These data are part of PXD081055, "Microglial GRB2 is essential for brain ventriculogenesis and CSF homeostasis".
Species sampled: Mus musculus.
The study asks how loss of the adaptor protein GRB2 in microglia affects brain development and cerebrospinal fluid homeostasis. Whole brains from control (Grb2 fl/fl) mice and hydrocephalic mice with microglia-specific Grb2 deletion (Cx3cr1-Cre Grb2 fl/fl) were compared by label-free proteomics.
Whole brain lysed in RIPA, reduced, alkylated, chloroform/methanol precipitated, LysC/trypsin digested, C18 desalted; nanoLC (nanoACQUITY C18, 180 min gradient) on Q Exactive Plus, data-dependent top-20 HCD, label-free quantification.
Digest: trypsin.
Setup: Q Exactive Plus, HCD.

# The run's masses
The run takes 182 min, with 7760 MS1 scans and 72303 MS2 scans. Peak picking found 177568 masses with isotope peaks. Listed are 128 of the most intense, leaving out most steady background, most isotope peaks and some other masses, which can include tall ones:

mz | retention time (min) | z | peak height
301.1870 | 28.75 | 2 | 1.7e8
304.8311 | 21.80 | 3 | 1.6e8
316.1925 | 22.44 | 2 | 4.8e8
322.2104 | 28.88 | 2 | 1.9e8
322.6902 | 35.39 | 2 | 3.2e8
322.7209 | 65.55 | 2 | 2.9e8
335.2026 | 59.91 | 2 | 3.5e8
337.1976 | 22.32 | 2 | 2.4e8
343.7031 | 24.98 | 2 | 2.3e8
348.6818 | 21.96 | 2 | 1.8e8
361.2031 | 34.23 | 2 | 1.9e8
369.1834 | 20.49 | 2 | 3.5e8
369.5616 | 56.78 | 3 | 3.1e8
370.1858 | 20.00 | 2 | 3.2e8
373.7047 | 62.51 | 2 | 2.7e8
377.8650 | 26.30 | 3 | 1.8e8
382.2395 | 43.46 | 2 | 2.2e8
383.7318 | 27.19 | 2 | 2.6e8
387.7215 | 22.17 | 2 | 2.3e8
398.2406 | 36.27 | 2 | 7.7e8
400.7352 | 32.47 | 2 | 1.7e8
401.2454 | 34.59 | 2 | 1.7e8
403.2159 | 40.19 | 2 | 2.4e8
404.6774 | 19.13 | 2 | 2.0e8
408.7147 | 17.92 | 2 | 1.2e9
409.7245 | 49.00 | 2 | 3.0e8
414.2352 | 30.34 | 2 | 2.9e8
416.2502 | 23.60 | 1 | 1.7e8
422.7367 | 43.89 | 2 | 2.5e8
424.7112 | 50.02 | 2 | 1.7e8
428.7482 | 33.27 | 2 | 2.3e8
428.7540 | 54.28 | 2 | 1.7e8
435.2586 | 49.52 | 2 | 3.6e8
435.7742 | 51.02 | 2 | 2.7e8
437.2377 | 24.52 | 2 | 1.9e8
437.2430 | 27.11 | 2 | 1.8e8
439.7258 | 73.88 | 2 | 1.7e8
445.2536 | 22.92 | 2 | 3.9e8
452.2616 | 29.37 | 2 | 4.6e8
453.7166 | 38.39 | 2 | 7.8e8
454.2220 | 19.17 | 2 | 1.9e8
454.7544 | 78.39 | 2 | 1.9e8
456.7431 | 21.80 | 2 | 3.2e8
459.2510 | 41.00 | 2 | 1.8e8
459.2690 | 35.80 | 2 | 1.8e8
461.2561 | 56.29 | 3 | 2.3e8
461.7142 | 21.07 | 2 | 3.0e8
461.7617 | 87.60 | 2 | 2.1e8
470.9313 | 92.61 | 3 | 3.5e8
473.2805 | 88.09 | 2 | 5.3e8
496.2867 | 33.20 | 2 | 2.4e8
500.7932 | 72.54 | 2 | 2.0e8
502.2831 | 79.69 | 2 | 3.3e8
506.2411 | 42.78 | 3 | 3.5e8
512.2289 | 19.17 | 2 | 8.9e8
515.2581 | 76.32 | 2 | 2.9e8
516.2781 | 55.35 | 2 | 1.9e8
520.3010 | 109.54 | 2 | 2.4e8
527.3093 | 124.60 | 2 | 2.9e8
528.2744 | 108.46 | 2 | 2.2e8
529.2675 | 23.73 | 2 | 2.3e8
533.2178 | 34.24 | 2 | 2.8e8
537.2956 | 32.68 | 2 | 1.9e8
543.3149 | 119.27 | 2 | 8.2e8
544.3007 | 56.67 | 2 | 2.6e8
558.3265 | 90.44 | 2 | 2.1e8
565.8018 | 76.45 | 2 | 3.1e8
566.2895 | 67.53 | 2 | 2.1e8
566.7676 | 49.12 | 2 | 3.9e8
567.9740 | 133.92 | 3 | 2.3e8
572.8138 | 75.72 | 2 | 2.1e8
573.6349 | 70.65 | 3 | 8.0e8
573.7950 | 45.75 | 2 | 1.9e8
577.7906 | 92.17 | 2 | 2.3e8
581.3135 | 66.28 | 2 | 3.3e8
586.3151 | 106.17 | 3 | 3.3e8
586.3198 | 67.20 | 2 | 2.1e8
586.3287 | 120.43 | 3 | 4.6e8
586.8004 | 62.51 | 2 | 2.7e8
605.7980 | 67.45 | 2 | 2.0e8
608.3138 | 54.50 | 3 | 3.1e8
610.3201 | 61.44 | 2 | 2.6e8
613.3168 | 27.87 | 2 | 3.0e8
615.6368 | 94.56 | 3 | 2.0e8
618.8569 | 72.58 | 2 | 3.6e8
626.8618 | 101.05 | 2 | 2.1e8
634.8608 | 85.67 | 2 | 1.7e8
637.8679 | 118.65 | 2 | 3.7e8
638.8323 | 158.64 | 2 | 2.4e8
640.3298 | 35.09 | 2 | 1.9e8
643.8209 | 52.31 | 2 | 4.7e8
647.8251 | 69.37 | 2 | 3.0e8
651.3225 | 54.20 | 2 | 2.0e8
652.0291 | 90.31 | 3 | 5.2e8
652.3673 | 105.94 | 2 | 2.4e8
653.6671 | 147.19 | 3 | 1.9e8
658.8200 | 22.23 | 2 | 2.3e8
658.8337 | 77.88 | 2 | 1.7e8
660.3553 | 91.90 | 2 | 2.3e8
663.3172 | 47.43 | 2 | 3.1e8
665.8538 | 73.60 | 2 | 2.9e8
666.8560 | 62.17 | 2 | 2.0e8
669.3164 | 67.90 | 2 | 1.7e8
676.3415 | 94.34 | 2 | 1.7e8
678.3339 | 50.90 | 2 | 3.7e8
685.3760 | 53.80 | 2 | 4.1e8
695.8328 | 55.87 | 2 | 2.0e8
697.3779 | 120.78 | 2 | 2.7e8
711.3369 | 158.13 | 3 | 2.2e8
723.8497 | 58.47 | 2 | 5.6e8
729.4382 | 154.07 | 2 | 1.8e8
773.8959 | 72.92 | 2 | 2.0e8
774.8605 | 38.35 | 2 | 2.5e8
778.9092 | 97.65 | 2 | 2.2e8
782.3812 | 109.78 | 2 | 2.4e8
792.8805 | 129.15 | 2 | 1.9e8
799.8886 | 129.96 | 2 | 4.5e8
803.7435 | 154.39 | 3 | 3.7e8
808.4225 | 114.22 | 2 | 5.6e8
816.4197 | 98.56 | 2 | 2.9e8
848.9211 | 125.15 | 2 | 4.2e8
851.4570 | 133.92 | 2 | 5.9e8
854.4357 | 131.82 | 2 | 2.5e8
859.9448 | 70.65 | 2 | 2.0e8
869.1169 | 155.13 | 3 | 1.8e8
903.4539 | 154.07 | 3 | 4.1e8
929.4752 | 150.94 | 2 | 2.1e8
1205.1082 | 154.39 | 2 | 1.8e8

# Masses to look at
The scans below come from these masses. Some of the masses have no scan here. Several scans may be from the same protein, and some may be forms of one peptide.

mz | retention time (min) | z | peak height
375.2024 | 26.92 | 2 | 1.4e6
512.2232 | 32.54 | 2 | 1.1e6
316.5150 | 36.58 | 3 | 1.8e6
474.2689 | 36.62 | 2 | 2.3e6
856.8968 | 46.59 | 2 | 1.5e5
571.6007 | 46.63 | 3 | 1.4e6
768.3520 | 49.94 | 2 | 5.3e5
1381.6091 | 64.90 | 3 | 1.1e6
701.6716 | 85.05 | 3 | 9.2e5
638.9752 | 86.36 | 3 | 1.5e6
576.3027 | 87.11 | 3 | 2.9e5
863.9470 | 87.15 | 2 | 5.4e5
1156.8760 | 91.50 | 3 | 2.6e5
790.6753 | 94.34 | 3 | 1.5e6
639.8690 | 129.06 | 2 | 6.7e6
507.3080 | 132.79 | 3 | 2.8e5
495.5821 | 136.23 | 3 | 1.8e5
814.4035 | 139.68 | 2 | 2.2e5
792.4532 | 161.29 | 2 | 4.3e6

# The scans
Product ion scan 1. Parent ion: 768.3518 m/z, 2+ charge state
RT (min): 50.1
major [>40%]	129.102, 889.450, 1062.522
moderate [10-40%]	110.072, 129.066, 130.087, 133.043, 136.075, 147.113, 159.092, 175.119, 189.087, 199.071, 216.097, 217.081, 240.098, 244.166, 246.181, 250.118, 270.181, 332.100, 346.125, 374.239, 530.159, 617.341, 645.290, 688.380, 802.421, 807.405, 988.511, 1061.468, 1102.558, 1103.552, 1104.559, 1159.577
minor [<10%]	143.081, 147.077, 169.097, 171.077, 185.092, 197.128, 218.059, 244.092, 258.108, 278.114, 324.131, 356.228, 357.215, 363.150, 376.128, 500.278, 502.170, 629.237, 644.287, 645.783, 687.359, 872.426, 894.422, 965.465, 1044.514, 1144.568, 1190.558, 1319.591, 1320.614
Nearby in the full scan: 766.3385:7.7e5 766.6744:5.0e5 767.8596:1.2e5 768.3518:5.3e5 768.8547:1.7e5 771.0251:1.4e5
Ranked matches: {"TNC(cam)GNVSNAGWQVK as its M+1 isotope": "uncertain, 40%", "TNC(cam)GN(deam)VSNAGWQVK": "uncertain, 40%", "TN(deam)C(cam)GNVSNAGWQVK": "outside chance, 10%"}
The extra dalton could be deamidation or an isotope peak.
From: cAMP-regulated phosphoprotein 21 (Arpp21, Q9DCB4)
Fragment annotation for the leading candidate:
m/z 147.113: y1
m/z 246.181: y2
m/z 374.239: y3
m/z 617.341: y5
m/z 688.380: y6
m/z 802.421: y7
m/z 889.450: y8
m/z 988.511: y9
m/z 1102.558: y10
m/z 1159.577: y11
m/z 216.097: b2
m/z 376.128: b3
m/z 129.102: y1-H2O
m/z 130.087: y1-NH3
m/z 356.228: y3-H2O
m/z 357.215: y3-NH3
m/z 872.426: y8-NH3
m/z 199.071: b2-NH3
m/z 530.159: b5-NH3
m/z 629.237: b6-NH3
m/z 332.100: internal NC(cam)G
m/z 133.043: imm. C(cam)
m/z 159.092: imm. W
m/z 1103.552: y10 13C
m/z 1104.559: y10 13C2

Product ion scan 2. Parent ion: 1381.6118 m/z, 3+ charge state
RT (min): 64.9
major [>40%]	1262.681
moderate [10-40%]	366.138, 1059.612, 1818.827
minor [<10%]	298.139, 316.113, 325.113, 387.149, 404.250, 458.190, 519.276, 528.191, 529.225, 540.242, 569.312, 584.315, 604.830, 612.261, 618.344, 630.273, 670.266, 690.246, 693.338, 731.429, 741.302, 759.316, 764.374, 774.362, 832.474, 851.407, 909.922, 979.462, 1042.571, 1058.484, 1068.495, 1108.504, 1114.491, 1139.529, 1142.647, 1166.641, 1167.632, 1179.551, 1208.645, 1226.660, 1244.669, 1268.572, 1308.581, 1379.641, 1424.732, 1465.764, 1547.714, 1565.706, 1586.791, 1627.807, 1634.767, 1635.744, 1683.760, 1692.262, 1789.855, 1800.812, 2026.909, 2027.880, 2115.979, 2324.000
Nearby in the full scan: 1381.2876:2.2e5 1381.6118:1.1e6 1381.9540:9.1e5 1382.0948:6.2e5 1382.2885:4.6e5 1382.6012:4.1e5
Ranked matches: unassigned

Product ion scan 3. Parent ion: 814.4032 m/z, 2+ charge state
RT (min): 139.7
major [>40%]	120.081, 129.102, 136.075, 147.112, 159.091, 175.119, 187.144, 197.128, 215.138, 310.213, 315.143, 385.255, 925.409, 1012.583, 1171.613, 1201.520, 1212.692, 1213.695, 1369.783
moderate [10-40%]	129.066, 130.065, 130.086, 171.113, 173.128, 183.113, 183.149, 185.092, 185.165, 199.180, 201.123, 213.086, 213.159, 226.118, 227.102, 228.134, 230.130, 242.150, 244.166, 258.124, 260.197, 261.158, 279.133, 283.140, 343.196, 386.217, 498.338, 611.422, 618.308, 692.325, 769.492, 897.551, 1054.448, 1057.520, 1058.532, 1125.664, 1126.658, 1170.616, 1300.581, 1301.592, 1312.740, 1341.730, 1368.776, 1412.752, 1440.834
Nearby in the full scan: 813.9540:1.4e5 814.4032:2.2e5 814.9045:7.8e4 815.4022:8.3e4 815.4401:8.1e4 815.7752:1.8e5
Ranked matches: {"LTLVFEFC(cam)DQDLK": "secure, 99%"}
From: Cyclin-dependent kinase 5 (Cdk5, P49615)
Fragment annotation:
m/z 147.112: y1
m/z 260.197: y2
m/z 618.308: y5
m/z 925.409: y7
m/z 1054.448: y8
m/z 1201.520: y9
m/z 1300.581: y10
m/z 215.138: b2
m/z 129.102: y1-H2O
m/z 130.086: y1-NH3
m/z 197.128: b2-H2O
m/z 310.213: b3-H2O
m/z 187.144: a2
m/z 120.081: imm. F
m/z 1301.592: y10 13C
Likely also present: WAGVSLDQSALLPLR (2+, m/z 813.45): y1 175.119, b2 258.124, b3 315.143, y3 385.255, y4 498.338, y5 611.422, y7 769.492, y8 897.551, y10 1125.664, y11 1212.692, y13 1368.776

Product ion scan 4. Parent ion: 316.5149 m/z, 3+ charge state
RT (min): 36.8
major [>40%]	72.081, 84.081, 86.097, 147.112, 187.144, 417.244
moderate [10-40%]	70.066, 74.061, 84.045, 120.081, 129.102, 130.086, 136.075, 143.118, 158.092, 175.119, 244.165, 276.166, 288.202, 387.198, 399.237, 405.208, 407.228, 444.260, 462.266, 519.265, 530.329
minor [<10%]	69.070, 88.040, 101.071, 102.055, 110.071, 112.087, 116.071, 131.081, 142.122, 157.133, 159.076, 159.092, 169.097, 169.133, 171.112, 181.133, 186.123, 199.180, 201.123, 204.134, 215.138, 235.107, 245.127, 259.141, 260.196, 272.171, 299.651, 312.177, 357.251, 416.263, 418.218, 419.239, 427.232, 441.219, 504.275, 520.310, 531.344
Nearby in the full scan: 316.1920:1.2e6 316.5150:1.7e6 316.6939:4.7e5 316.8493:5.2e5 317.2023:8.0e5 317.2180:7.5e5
Ranked matches: {"KFPAVETR": "secure, 98%"}
From: Nck-associated protein 1 (Nckap1, P28660)
Fragment annotation:
m/z 175.119: y1
m/z 405.208: y3
m/z 504.275: y4
m/z 276.166: b2
m/z 444.260: b4
m/z 272.171: b5 2+
m/z 158.092: y1-NH3
m/z 387.198: y3-H2O
m/z 259.141: b2-NH3
m/z 427.232: b4-NH3
m/z 416.263: a4
m/z 70.066: imm. P
m/z 72.081: imm. V
m/z 74.061: imm. T
m/z 84.045: imm. E-H2O
m/z 84.081: imm. K-NH3
m/z 102.055: imm. E
m/z 112.087: imm. R-NH3
m/z 120.081: imm. F

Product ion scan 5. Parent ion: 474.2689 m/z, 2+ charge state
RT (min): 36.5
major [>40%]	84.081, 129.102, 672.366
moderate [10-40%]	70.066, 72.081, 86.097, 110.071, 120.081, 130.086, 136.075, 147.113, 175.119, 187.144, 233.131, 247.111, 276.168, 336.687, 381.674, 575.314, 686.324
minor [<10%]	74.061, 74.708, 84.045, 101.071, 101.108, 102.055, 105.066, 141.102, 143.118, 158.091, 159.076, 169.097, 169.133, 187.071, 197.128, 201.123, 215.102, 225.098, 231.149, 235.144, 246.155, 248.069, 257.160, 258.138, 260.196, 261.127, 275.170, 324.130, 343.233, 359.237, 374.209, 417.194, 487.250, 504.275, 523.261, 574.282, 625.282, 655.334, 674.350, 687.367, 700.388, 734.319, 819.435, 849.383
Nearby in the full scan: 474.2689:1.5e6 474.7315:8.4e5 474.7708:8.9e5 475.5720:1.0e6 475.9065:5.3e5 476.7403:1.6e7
The same neutral mass as scan 4, in a different charge state and at about the same time. Recurring here: scan 4's b2, y1 and y4.
Ranked matches: {"KFPAVETR": "secure, 99%"}
From: Nck-associated protein 1 (Nckap1, P28660)
Fragment annotation:
m/z 175.119: y1
m/z 504.275: y4
m/z 575.314: y5
m/z 819.435: y7
m/z 276.168: b2
m/z 672.366: b6
m/z 336.687: b6 2+
m/z 158.091: y1-NH3
m/z 487.250: y4-NH3
m/z 655.334: b6-NH3
m/z 101.108: a1
m/z 70.066: imm. P
m/z 72.081: imm. V
m/z 74.061: imm. T
m/z 84.045: imm. E-H2O
m/z 84.081: imm. K-NH3
m/z 102.055: imm. E
m/z 120.081: imm. F

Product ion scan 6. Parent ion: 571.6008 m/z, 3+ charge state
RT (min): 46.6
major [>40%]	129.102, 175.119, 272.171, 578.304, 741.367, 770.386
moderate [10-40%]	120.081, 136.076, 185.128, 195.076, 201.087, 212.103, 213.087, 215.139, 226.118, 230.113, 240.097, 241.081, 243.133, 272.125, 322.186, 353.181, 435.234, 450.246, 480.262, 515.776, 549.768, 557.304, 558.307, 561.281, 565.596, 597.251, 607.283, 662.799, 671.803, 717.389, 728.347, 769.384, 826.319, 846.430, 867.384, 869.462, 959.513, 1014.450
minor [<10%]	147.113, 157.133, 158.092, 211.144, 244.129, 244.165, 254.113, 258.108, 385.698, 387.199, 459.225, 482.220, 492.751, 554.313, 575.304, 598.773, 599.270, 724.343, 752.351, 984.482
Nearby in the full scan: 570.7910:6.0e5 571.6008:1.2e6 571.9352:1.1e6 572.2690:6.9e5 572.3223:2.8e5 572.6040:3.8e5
Ranked matches: {"QELEDNDKYQQFR": "secure, 99%"}
From: Ankyrin-2 (Ank2, Q8C8R3)
Fragment annotation:
m/z 175.119: y1
m/z 322.186: y2
m/z 450.246: y3
m/z 578.304: y4
m/z 741.367: y5
m/z 869.462: y6
m/z 435.234: y6 2+
m/z 984.482: y7
m/z 492.751: y7 2+
m/z 549.768: y8 2+
m/z 607.283: y9 2+
m/z 671.803: y10 2+
m/z 728.347: y11 2+
m/z 258.108: b2
m/z 158.092: y1-NH3
m/z 561.281: y4-NH3
m/z 724.343: y5-NH3
m/z 598.773: y9-NH3 2+
m/z 662.799: y10-H2O 2+
m/z 240.097: b2-H2O
m/z 241.081: b2-NH3
m/z 353.181: b3-H2O
m/z 482.220: b4-H2O
m/z 597.251: b5-H2O
m/z 826.319: b7-H2O
m/z 230.113: a2
m/z 565.596: precursor-H2O 3+
m/z 215.139: internal EL-CO
m/z 243.133: internal EL
m/z 244.129: internal DK
m/z 120.081: imm. F
m/z 136.076: imm. Y
m/z 599.270: y9-NH3 2+ 13C

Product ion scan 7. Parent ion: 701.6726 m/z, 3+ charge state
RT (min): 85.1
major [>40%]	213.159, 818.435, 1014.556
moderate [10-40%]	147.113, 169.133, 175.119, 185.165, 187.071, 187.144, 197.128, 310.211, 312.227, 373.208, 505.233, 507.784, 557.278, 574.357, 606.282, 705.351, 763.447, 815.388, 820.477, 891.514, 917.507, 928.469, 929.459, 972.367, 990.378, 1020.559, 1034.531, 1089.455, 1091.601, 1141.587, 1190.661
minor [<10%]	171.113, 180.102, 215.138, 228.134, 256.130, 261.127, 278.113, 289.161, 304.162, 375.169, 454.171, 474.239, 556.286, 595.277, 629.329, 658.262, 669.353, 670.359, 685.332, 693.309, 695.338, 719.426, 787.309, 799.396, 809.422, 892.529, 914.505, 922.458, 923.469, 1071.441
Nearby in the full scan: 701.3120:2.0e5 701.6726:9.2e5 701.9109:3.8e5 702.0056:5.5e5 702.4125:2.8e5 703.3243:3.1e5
Ranked matches: {"QMAGTEGEGEVPVLVTSENR": "secure, 99%"}
From: Ankyrin-2 (Ank2, Q8C8R3)
Fragment annotation:
m/z 175.119: y1
m/z 289.161: y2
m/z 505.233: y4
m/z 606.282: y5
m/z 705.351: y6
m/z 818.435: y7
m/z 917.507: y8
m/z 1014.556: y9
m/z 507.784: y9 2+
m/z 922.458: y18 2+
m/z 990.378: b10
m/z 1089.455: b11
m/z 799.396: y15-NH3 2+
m/z 658.262: b7-NH3
m/z 972.367: b10-H2O
m/z 1071.441: b11-H2O
m/z 310.211: internal PVL
m/z 312.227: internal VLV

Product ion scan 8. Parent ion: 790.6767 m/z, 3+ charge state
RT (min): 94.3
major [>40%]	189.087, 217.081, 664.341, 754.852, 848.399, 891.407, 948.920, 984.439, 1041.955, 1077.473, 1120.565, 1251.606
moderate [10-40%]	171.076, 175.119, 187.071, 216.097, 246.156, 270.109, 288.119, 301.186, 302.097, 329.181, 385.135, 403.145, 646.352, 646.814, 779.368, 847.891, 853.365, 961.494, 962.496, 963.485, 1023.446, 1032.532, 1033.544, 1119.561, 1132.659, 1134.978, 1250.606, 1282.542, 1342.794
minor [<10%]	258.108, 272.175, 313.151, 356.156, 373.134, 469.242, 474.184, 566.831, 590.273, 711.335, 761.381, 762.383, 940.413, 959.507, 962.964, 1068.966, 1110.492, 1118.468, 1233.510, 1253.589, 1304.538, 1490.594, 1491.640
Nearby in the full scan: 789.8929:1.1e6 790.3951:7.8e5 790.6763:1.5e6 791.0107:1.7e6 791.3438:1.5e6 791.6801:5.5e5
Ranked matches: {"TDADADSWSEIREDDAAFEAR": "secure, 99%"}
From: Ankyrin-2 (Ank2, Q8C8R3)
Fragment annotation:
m/z 175.119: y1
m/z 246.156: y2
m/z 664.341: y6
m/z 779.368: y7
m/z 1023.446: y9
m/z 590.273: y10 2+
m/z 646.814: y11 2+
m/z 711.335: y12 2+
m/z 754.852: y13 2+
m/z 847.891: y14 2+
m/z 891.407: y15 2+
m/z 948.920: y16 2+
m/z 984.439: y17 2+
m/z 1041.955: y18 2+
m/z 1077.473: y19 2+
m/z 1134.978: y20 2+
m/z 217.081: b2
m/z 288.119: b3
m/z 403.145: b4
m/z 474.184: b5
m/z 940.413: y16-NH3 2+
m/z 1068.966: y19-NH3 2+
m/z 270.109: b3-H2O
m/z 385.135: b4-H2O
m/z 189.087: a2
m/z 187.071: internal DA
m/z 258.108: internal ADA
m/z 302.097: internal DAD
m/z 373.134: internal DADA
m/z 848.399: y14 2+ 13C

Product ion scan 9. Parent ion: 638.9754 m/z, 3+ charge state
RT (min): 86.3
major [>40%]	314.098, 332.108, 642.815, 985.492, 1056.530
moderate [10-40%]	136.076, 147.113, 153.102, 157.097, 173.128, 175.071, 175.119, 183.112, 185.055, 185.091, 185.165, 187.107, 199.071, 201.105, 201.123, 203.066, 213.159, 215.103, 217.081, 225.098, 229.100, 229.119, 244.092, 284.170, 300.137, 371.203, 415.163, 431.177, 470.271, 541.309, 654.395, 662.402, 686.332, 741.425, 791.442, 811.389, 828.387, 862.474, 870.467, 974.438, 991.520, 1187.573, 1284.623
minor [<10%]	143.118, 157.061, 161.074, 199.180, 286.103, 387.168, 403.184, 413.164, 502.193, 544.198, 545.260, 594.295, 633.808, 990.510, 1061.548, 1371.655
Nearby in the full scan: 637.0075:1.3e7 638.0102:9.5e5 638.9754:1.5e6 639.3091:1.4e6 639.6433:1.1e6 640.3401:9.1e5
Ranked matches: {"DSEVLSPMADESLAVSHK": "secure, 99%"}
From: Ankyrin-2 (Ank2, Q8C8R3)
Fragment annotation:
m/z 147.113: y1
m/z 284.170: y2
m/z 371.203: y3
m/z 470.271: y4
m/z 541.309: y5
m/z 654.395: y6
m/z 741.425: y7
m/z 870.467: y8
m/z 985.492: y9
m/z 1056.530: y10
m/z 1187.573: y11
m/z 594.295: y11 2+
m/z 1284.623: y12
m/z 642.815: y12 2+
m/z 1371.655: y13
m/z 686.332: y13 2+
m/z 203.066: b2
m/z 332.108: b3
m/z 431.177: b4
m/z 633.808: y12-H2O 2+
m/z 185.055: b2-H2O
m/z 314.098: b3-H2O
m/z 413.164: b4-H2O
m/z 175.071: a2
m/z 403.184: a4
m/z 157.097: internal SP-CO
m/z 173.128: internal LS-CO
m/z 183.112: internal LS-H2O
m/z 185.091: internal SP
m/z 185.165: internal VL-CO
m/z 187.107: internal VS
m/z 199.071: internal SE-H2O
m/z 201.105: internal PM-CO
m/z 201.123: internal LS
m/z 213.159: internal VL
m/z 217.081: internal SE
m/z 225.098: internal SH
m/z 229.100: internal PM
m/z 229.119: internal EV
m/z 300.137: internal PMA
m/z 387.168: internal SPMA
m/z 415.163: internal PMAD
Likely also present: VANEAEFILNR (2+, m/z 638.34): y1 175.119, y5 662.402, y6 791.442, y7 862.474, y8 991.520

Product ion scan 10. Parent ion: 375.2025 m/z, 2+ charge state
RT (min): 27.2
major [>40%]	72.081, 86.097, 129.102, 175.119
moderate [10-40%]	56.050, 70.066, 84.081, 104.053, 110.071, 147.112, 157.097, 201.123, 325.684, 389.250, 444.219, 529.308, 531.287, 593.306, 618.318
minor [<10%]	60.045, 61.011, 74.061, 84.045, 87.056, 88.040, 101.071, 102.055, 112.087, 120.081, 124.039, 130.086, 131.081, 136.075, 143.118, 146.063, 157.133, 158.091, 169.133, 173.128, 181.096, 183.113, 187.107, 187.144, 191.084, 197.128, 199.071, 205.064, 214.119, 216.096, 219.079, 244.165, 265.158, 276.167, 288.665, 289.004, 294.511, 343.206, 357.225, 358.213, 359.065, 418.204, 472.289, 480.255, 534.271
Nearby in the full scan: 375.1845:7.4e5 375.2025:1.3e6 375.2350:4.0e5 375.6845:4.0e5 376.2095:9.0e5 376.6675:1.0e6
Ranked matches: {"GVGM(ox)LTR": "secure, 99%"}
From: Nck-associated protein 1 (Nckap1, P28660)
Fragment annotation:
m/z 175.119: y1
m/z 276.167: y2
m/z 389.250: y3
m/z 593.306: y5
m/z 157.097: b2
m/z 214.119: b3
m/z 158.091: y1-NH3
m/z 472.289: y4-CH4SO
m/z 529.308: y5-CH4SO
m/z 129.102: a2
m/z 205.064: internal GM(ox)
m/z 72.081: imm. V
m/z 74.061: imm. T
m/z 86.097: imm. L/I
m/z 104.053: imm. M
m/z 112.087: imm. R-NH3

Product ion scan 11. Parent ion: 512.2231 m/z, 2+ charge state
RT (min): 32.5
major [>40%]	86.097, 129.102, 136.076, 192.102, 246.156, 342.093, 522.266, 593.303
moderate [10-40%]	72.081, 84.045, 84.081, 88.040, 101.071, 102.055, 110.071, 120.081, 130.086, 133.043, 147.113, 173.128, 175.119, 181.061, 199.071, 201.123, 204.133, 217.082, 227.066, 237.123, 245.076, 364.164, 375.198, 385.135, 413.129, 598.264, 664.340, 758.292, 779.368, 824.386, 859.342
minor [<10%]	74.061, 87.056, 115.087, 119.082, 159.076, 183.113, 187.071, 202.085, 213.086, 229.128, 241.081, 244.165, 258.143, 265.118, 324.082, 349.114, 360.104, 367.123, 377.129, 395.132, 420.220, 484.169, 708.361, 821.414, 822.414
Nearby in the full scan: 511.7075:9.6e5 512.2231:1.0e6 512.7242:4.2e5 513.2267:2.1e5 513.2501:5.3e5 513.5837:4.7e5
Compared with scan 8, this peptide measures about 1346.58 Da lighter. Recurring here: that scan's y1, y2, y6 and y7.
Ranked matches: {"EDDAAFEAR": "secure, 99%"}
From: Ankyrin-2 (Ank2, Q8C8R3)
Fragment annotation:
m/z 175.119: y1
m/z 246.156: y2
m/z 375.198: y3
m/z 522.266: y4
m/z 593.303: y5
m/z 664.340: y6
m/z 779.368: y7
m/z 245.076: b2
m/z 360.104: b3
m/z 229.128: y2-NH3
m/z 227.066: b2-H2O
m/z 342.093: b3-H2O
m/z 413.129: b4-H2O
m/z 484.169: b5-H2O
m/z 102.055: a1
m/z 217.082: a2
m/z 84.045: imm. E-H2O
m/z 88.040: imm. D
m/z 120.081: imm. F
Likely also present: YTC(cam)SFC(cam)GK (2+, m/z 511.71): y1 147.113, y2 204.133, b2 265.118, y3 364.164, y5 598.264, y6 758.292, y7 859.342

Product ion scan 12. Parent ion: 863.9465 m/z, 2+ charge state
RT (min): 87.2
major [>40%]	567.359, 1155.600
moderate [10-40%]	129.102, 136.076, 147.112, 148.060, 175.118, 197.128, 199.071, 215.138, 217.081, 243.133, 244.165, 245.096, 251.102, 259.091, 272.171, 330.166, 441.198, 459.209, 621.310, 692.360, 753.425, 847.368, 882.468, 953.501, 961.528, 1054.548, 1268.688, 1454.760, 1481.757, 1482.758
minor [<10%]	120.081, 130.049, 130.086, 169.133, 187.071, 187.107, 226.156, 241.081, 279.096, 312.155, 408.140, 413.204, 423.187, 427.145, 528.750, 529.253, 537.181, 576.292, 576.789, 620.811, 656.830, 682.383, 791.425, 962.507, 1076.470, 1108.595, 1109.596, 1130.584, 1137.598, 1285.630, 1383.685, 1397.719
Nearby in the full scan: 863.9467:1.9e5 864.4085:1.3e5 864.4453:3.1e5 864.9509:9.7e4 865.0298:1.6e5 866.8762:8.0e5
Ranked matches: {"ELSEITTAEADPVVPR": "secure, 99%"}
From: Hamartin (Tsc1, Q9EP53)
Fragment annotation:
m/z 175.118: y1
m/z 272.171: y2
m/z 567.359: y5
m/z 682.383: y6
m/z 753.425: y7
m/z 882.468: y8
m/z 953.501: y9
m/z 1054.548: y10
m/z 1155.600: y11
m/z 1268.688: y12
m/z 1397.719: y13
m/z 243.133: b2
m/z 330.166: b3
m/z 459.209: b4
m/z 1137.598: y11-H2O
m/z 312.155: b3-H2O
m/z 441.198: b4-H2O
m/z 215.138: a2
m/z 169.133: internal PV-CO
m/z 187.071: internal AD
m/z 197.128: internal PV
m/z 199.071: internal SE-H2O
m/z 217.081: internal SE

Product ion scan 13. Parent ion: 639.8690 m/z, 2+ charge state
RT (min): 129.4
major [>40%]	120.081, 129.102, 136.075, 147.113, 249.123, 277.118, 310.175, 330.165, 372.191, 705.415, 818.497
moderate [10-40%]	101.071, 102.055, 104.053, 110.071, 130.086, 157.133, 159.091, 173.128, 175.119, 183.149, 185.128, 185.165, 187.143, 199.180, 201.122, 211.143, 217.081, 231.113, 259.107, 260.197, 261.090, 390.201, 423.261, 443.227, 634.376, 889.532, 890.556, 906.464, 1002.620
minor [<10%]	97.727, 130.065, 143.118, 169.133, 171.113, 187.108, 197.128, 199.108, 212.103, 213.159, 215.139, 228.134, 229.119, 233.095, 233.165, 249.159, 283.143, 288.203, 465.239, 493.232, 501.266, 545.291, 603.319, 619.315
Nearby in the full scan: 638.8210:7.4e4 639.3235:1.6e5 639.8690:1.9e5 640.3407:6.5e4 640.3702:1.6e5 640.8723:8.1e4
Ranked matches: {"EFLALASSSLLK": "secure, 99%"}
From: Nck-associated protein 1 (Nckap1, P28660)
Fragment annotation:
m/z 147.113: y1
m/z 260.197: y2
m/z 634.376: y6
m/z 705.415: y7
m/z 818.497: y8
m/z 889.532: y9
m/z 1002.620: y10
m/z 277.118: b2
m/z 390.201: b3
m/z 906.464: b9
m/z 129.102: y1-H2O
m/z 130.086: y1-NH3
m/z 259.107: b2-H2O
m/z 372.191: b3-H2O
m/z 443.227: b4-H2O
m/z 102.055: a1
m/z 249.123: a2
m/z 157.133: internal LA-CO
m/z 173.128: internal SL-CO
m/z 185.128: internal LA
m/z 201.122: internal SL
m/z 120.081: imm. F

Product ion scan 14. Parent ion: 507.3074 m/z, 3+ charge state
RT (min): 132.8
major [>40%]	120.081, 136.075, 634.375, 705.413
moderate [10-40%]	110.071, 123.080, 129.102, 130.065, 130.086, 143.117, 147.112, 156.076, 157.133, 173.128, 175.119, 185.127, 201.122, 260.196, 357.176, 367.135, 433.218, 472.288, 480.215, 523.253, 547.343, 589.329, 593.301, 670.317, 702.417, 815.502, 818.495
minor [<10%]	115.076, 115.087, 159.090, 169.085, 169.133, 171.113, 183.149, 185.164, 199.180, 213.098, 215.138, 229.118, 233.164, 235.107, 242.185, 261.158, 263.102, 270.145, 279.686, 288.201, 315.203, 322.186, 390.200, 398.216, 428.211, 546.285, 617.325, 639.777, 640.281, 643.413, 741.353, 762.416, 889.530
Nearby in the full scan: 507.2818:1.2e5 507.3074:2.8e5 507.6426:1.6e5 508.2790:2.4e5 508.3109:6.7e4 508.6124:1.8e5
Compared with scan 13, the neutral mass is about 241.18 Da heavier. Shared peaks include that scan's y1, y2, y6, y7, y8 and y9.
Ranked matches: {"LKEFLALASSSLLK": "secure, 99%"}
From: Nck-associated protein 1 (Nckap1, P28660)
Fragment annotation:
m/z 147.112: y1
m/z 260.196: y2
m/z 547.343: y5
m/z 634.375: y6
m/z 705.413: y7
m/z 818.495: y8
m/z 889.530: y9
m/z 242.185: b2
m/z 702.417: b6
m/z 815.502: b7
m/z 129.102: y1-H2O
m/z 130.086: y1-NH3
m/z 390.200: internal EFL
m/z 120.081: imm. F

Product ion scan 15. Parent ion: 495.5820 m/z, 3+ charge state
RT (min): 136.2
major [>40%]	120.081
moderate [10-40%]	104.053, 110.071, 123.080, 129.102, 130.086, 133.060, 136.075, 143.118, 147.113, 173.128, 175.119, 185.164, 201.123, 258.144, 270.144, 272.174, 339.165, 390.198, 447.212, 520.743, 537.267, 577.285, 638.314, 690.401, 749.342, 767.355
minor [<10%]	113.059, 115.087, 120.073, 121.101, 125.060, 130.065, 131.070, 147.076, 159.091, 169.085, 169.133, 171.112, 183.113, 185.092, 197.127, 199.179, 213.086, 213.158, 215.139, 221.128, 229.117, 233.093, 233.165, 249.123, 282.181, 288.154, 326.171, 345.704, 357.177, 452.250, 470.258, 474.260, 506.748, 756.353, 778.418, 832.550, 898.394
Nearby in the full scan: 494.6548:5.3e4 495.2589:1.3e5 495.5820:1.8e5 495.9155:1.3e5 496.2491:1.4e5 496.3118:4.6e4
Ranked matches: {"SSLVSLMETFNEK": "secure, 98%"}
From: Cholesterol 24-hydroxylase (Cyp46a1, Q9WVK8)
Fragment annotation:
m/z 147.113: y1
m/z 390.198: y3
m/z 537.267: y4
m/z 638.314: y5
m/z 767.355: y6
m/z 898.394: y7
m/z 288.154: b3
m/z 474.260: b5
m/z 129.102: y1-H2O
m/z 130.086: y1-NH3
m/z 258.144: y2-H2O
m/z 749.342: y6-H2O
m/z 270.144: b3-H2O
m/z 147.076: a2
m/z 173.128: internal SL-CO
m/z 183.113: internal SL-H2O
m/z 185.164: internal LV-CO
m/z 201.123: internal SL
m/z 213.158: internal LV
m/z 221.128: internal TF-CO
m/z 249.123: internal TF
m/z 104.053: imm. M
m/z 120.081: imm. F

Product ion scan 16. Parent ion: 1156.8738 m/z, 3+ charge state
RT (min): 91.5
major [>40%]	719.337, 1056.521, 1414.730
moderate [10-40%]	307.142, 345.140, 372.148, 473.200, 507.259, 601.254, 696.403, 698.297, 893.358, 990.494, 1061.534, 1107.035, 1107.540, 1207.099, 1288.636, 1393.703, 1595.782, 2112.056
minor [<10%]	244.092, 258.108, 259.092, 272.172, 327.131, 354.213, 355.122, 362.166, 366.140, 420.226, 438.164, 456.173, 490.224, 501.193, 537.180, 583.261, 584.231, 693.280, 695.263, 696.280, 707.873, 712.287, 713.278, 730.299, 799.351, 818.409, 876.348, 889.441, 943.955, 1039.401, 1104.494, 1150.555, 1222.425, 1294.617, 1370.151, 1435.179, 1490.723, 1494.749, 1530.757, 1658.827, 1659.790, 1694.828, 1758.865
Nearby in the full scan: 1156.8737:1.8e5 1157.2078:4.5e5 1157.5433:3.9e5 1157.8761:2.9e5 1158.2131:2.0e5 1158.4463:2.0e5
Ranked matches: {"TQDQQEYYVTTPGAEVEDPQKATAVPDSLC(cam)K": "secure, 98%"}
From: Ankyrin-2 (Ank2, Q8C8R3)
Fragment annotation:
m/z 307.142: y2
m/z 420.226: y3
m/z 507.259: y4
m/z 719.337: y6
m/z 818.409: y7
m/z 889.441: y8
m/z 990.494: y9
m/z 1061.534: y10
m/z 1414.730: y13
m/z 707.873: y13 2+
m/z 1658.827: y15
m/z 943.955: y17 2+
m/z 2112.056: y20
m/z 1056.521: y20 2+
m/z 1107.035: y21 2+
m/z 1207.099: y23 2+
m/z 1288.636: y24 2+
m/z 1370.151: y25 2+
m/z 345.140: b3
m/z 473.200: b4
m/z 601.254: b5
m/z 730.299: b6
m/z 893.358: b7
m/z 490.224: y4-NH3
m/z 327.131: b3-H2O
m/z 456.173: b4-NH3
m/z 584.231: b5-NH3
m/z 712.287: b6-H2O
m/z 713.278: b6-NH3
m/z 876.348: b7-NH3
m/z 1039.401: b8-NH3
m/z 244.092: internal QD
m/z 258.108: internal QE
m/z 354.213: internal PQK
m/z 501.193: internal DQQE
m/z 1107.540: y21 2+ 13C

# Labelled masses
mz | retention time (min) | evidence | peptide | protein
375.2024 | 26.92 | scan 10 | GVGM(ox)LTR | Nckap1
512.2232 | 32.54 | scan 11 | EDDAAFEAR | Ank2
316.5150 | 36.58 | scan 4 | KFPAVETR | Nckap1
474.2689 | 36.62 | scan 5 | KFPAVETR | Nckap1
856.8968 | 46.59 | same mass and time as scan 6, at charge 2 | QELEDNDKYQQFR | Ank2
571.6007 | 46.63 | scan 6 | QELEDNDKYQQFR | Ank2
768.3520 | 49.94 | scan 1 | TNC(cam)GNVSNAGWQVK as its M+1 isotope (uncertain) | Arpp21
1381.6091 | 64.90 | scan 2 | unlabelled | -
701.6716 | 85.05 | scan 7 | QMAGTEGEGEVPVLVTSENR | Ank2
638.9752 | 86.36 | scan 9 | DSEVLSPMADESLAVSHK | Ank2
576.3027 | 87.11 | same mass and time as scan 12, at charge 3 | ELSEITTAEADPVVPR | Tsc1
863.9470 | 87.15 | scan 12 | ELSEITTAEADPVVPR | Tsc1
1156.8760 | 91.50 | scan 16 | TQDQQEYYVTTPGAEVEDPQKATAVPDSLC(cam)K | Ank2
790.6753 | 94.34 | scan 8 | TDADADSWSEIREDDAAFEAR | Ank2
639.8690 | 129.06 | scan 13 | EFLALASSSLLK | Nckap1
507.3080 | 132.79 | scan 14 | LKEFLALASSSLLK | Nckap1
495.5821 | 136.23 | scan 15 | SSLVSLMETFNEK | Cyp46a1
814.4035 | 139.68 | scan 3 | LTLVFEFC(cam)DQDLK | Cdk5
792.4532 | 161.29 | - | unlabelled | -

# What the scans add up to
- Scans 4, 5, 10, 13 and 14: 4 peptides of Nck-associated protein 1 (Nckap1, P28660). These scans cover residues 24-30, 63-70 and 1055-1068 of its 1128 residues.
- Scans 6, 7, 8, 9, 11 and 16: 6 peptides of Ankyrin-2 (Ank2, Q8C8R3). These scans cover residues 2105-2117, 2376-2393, 2598-2617, 2995-3015 and 3708-3738 of its 3898 residues.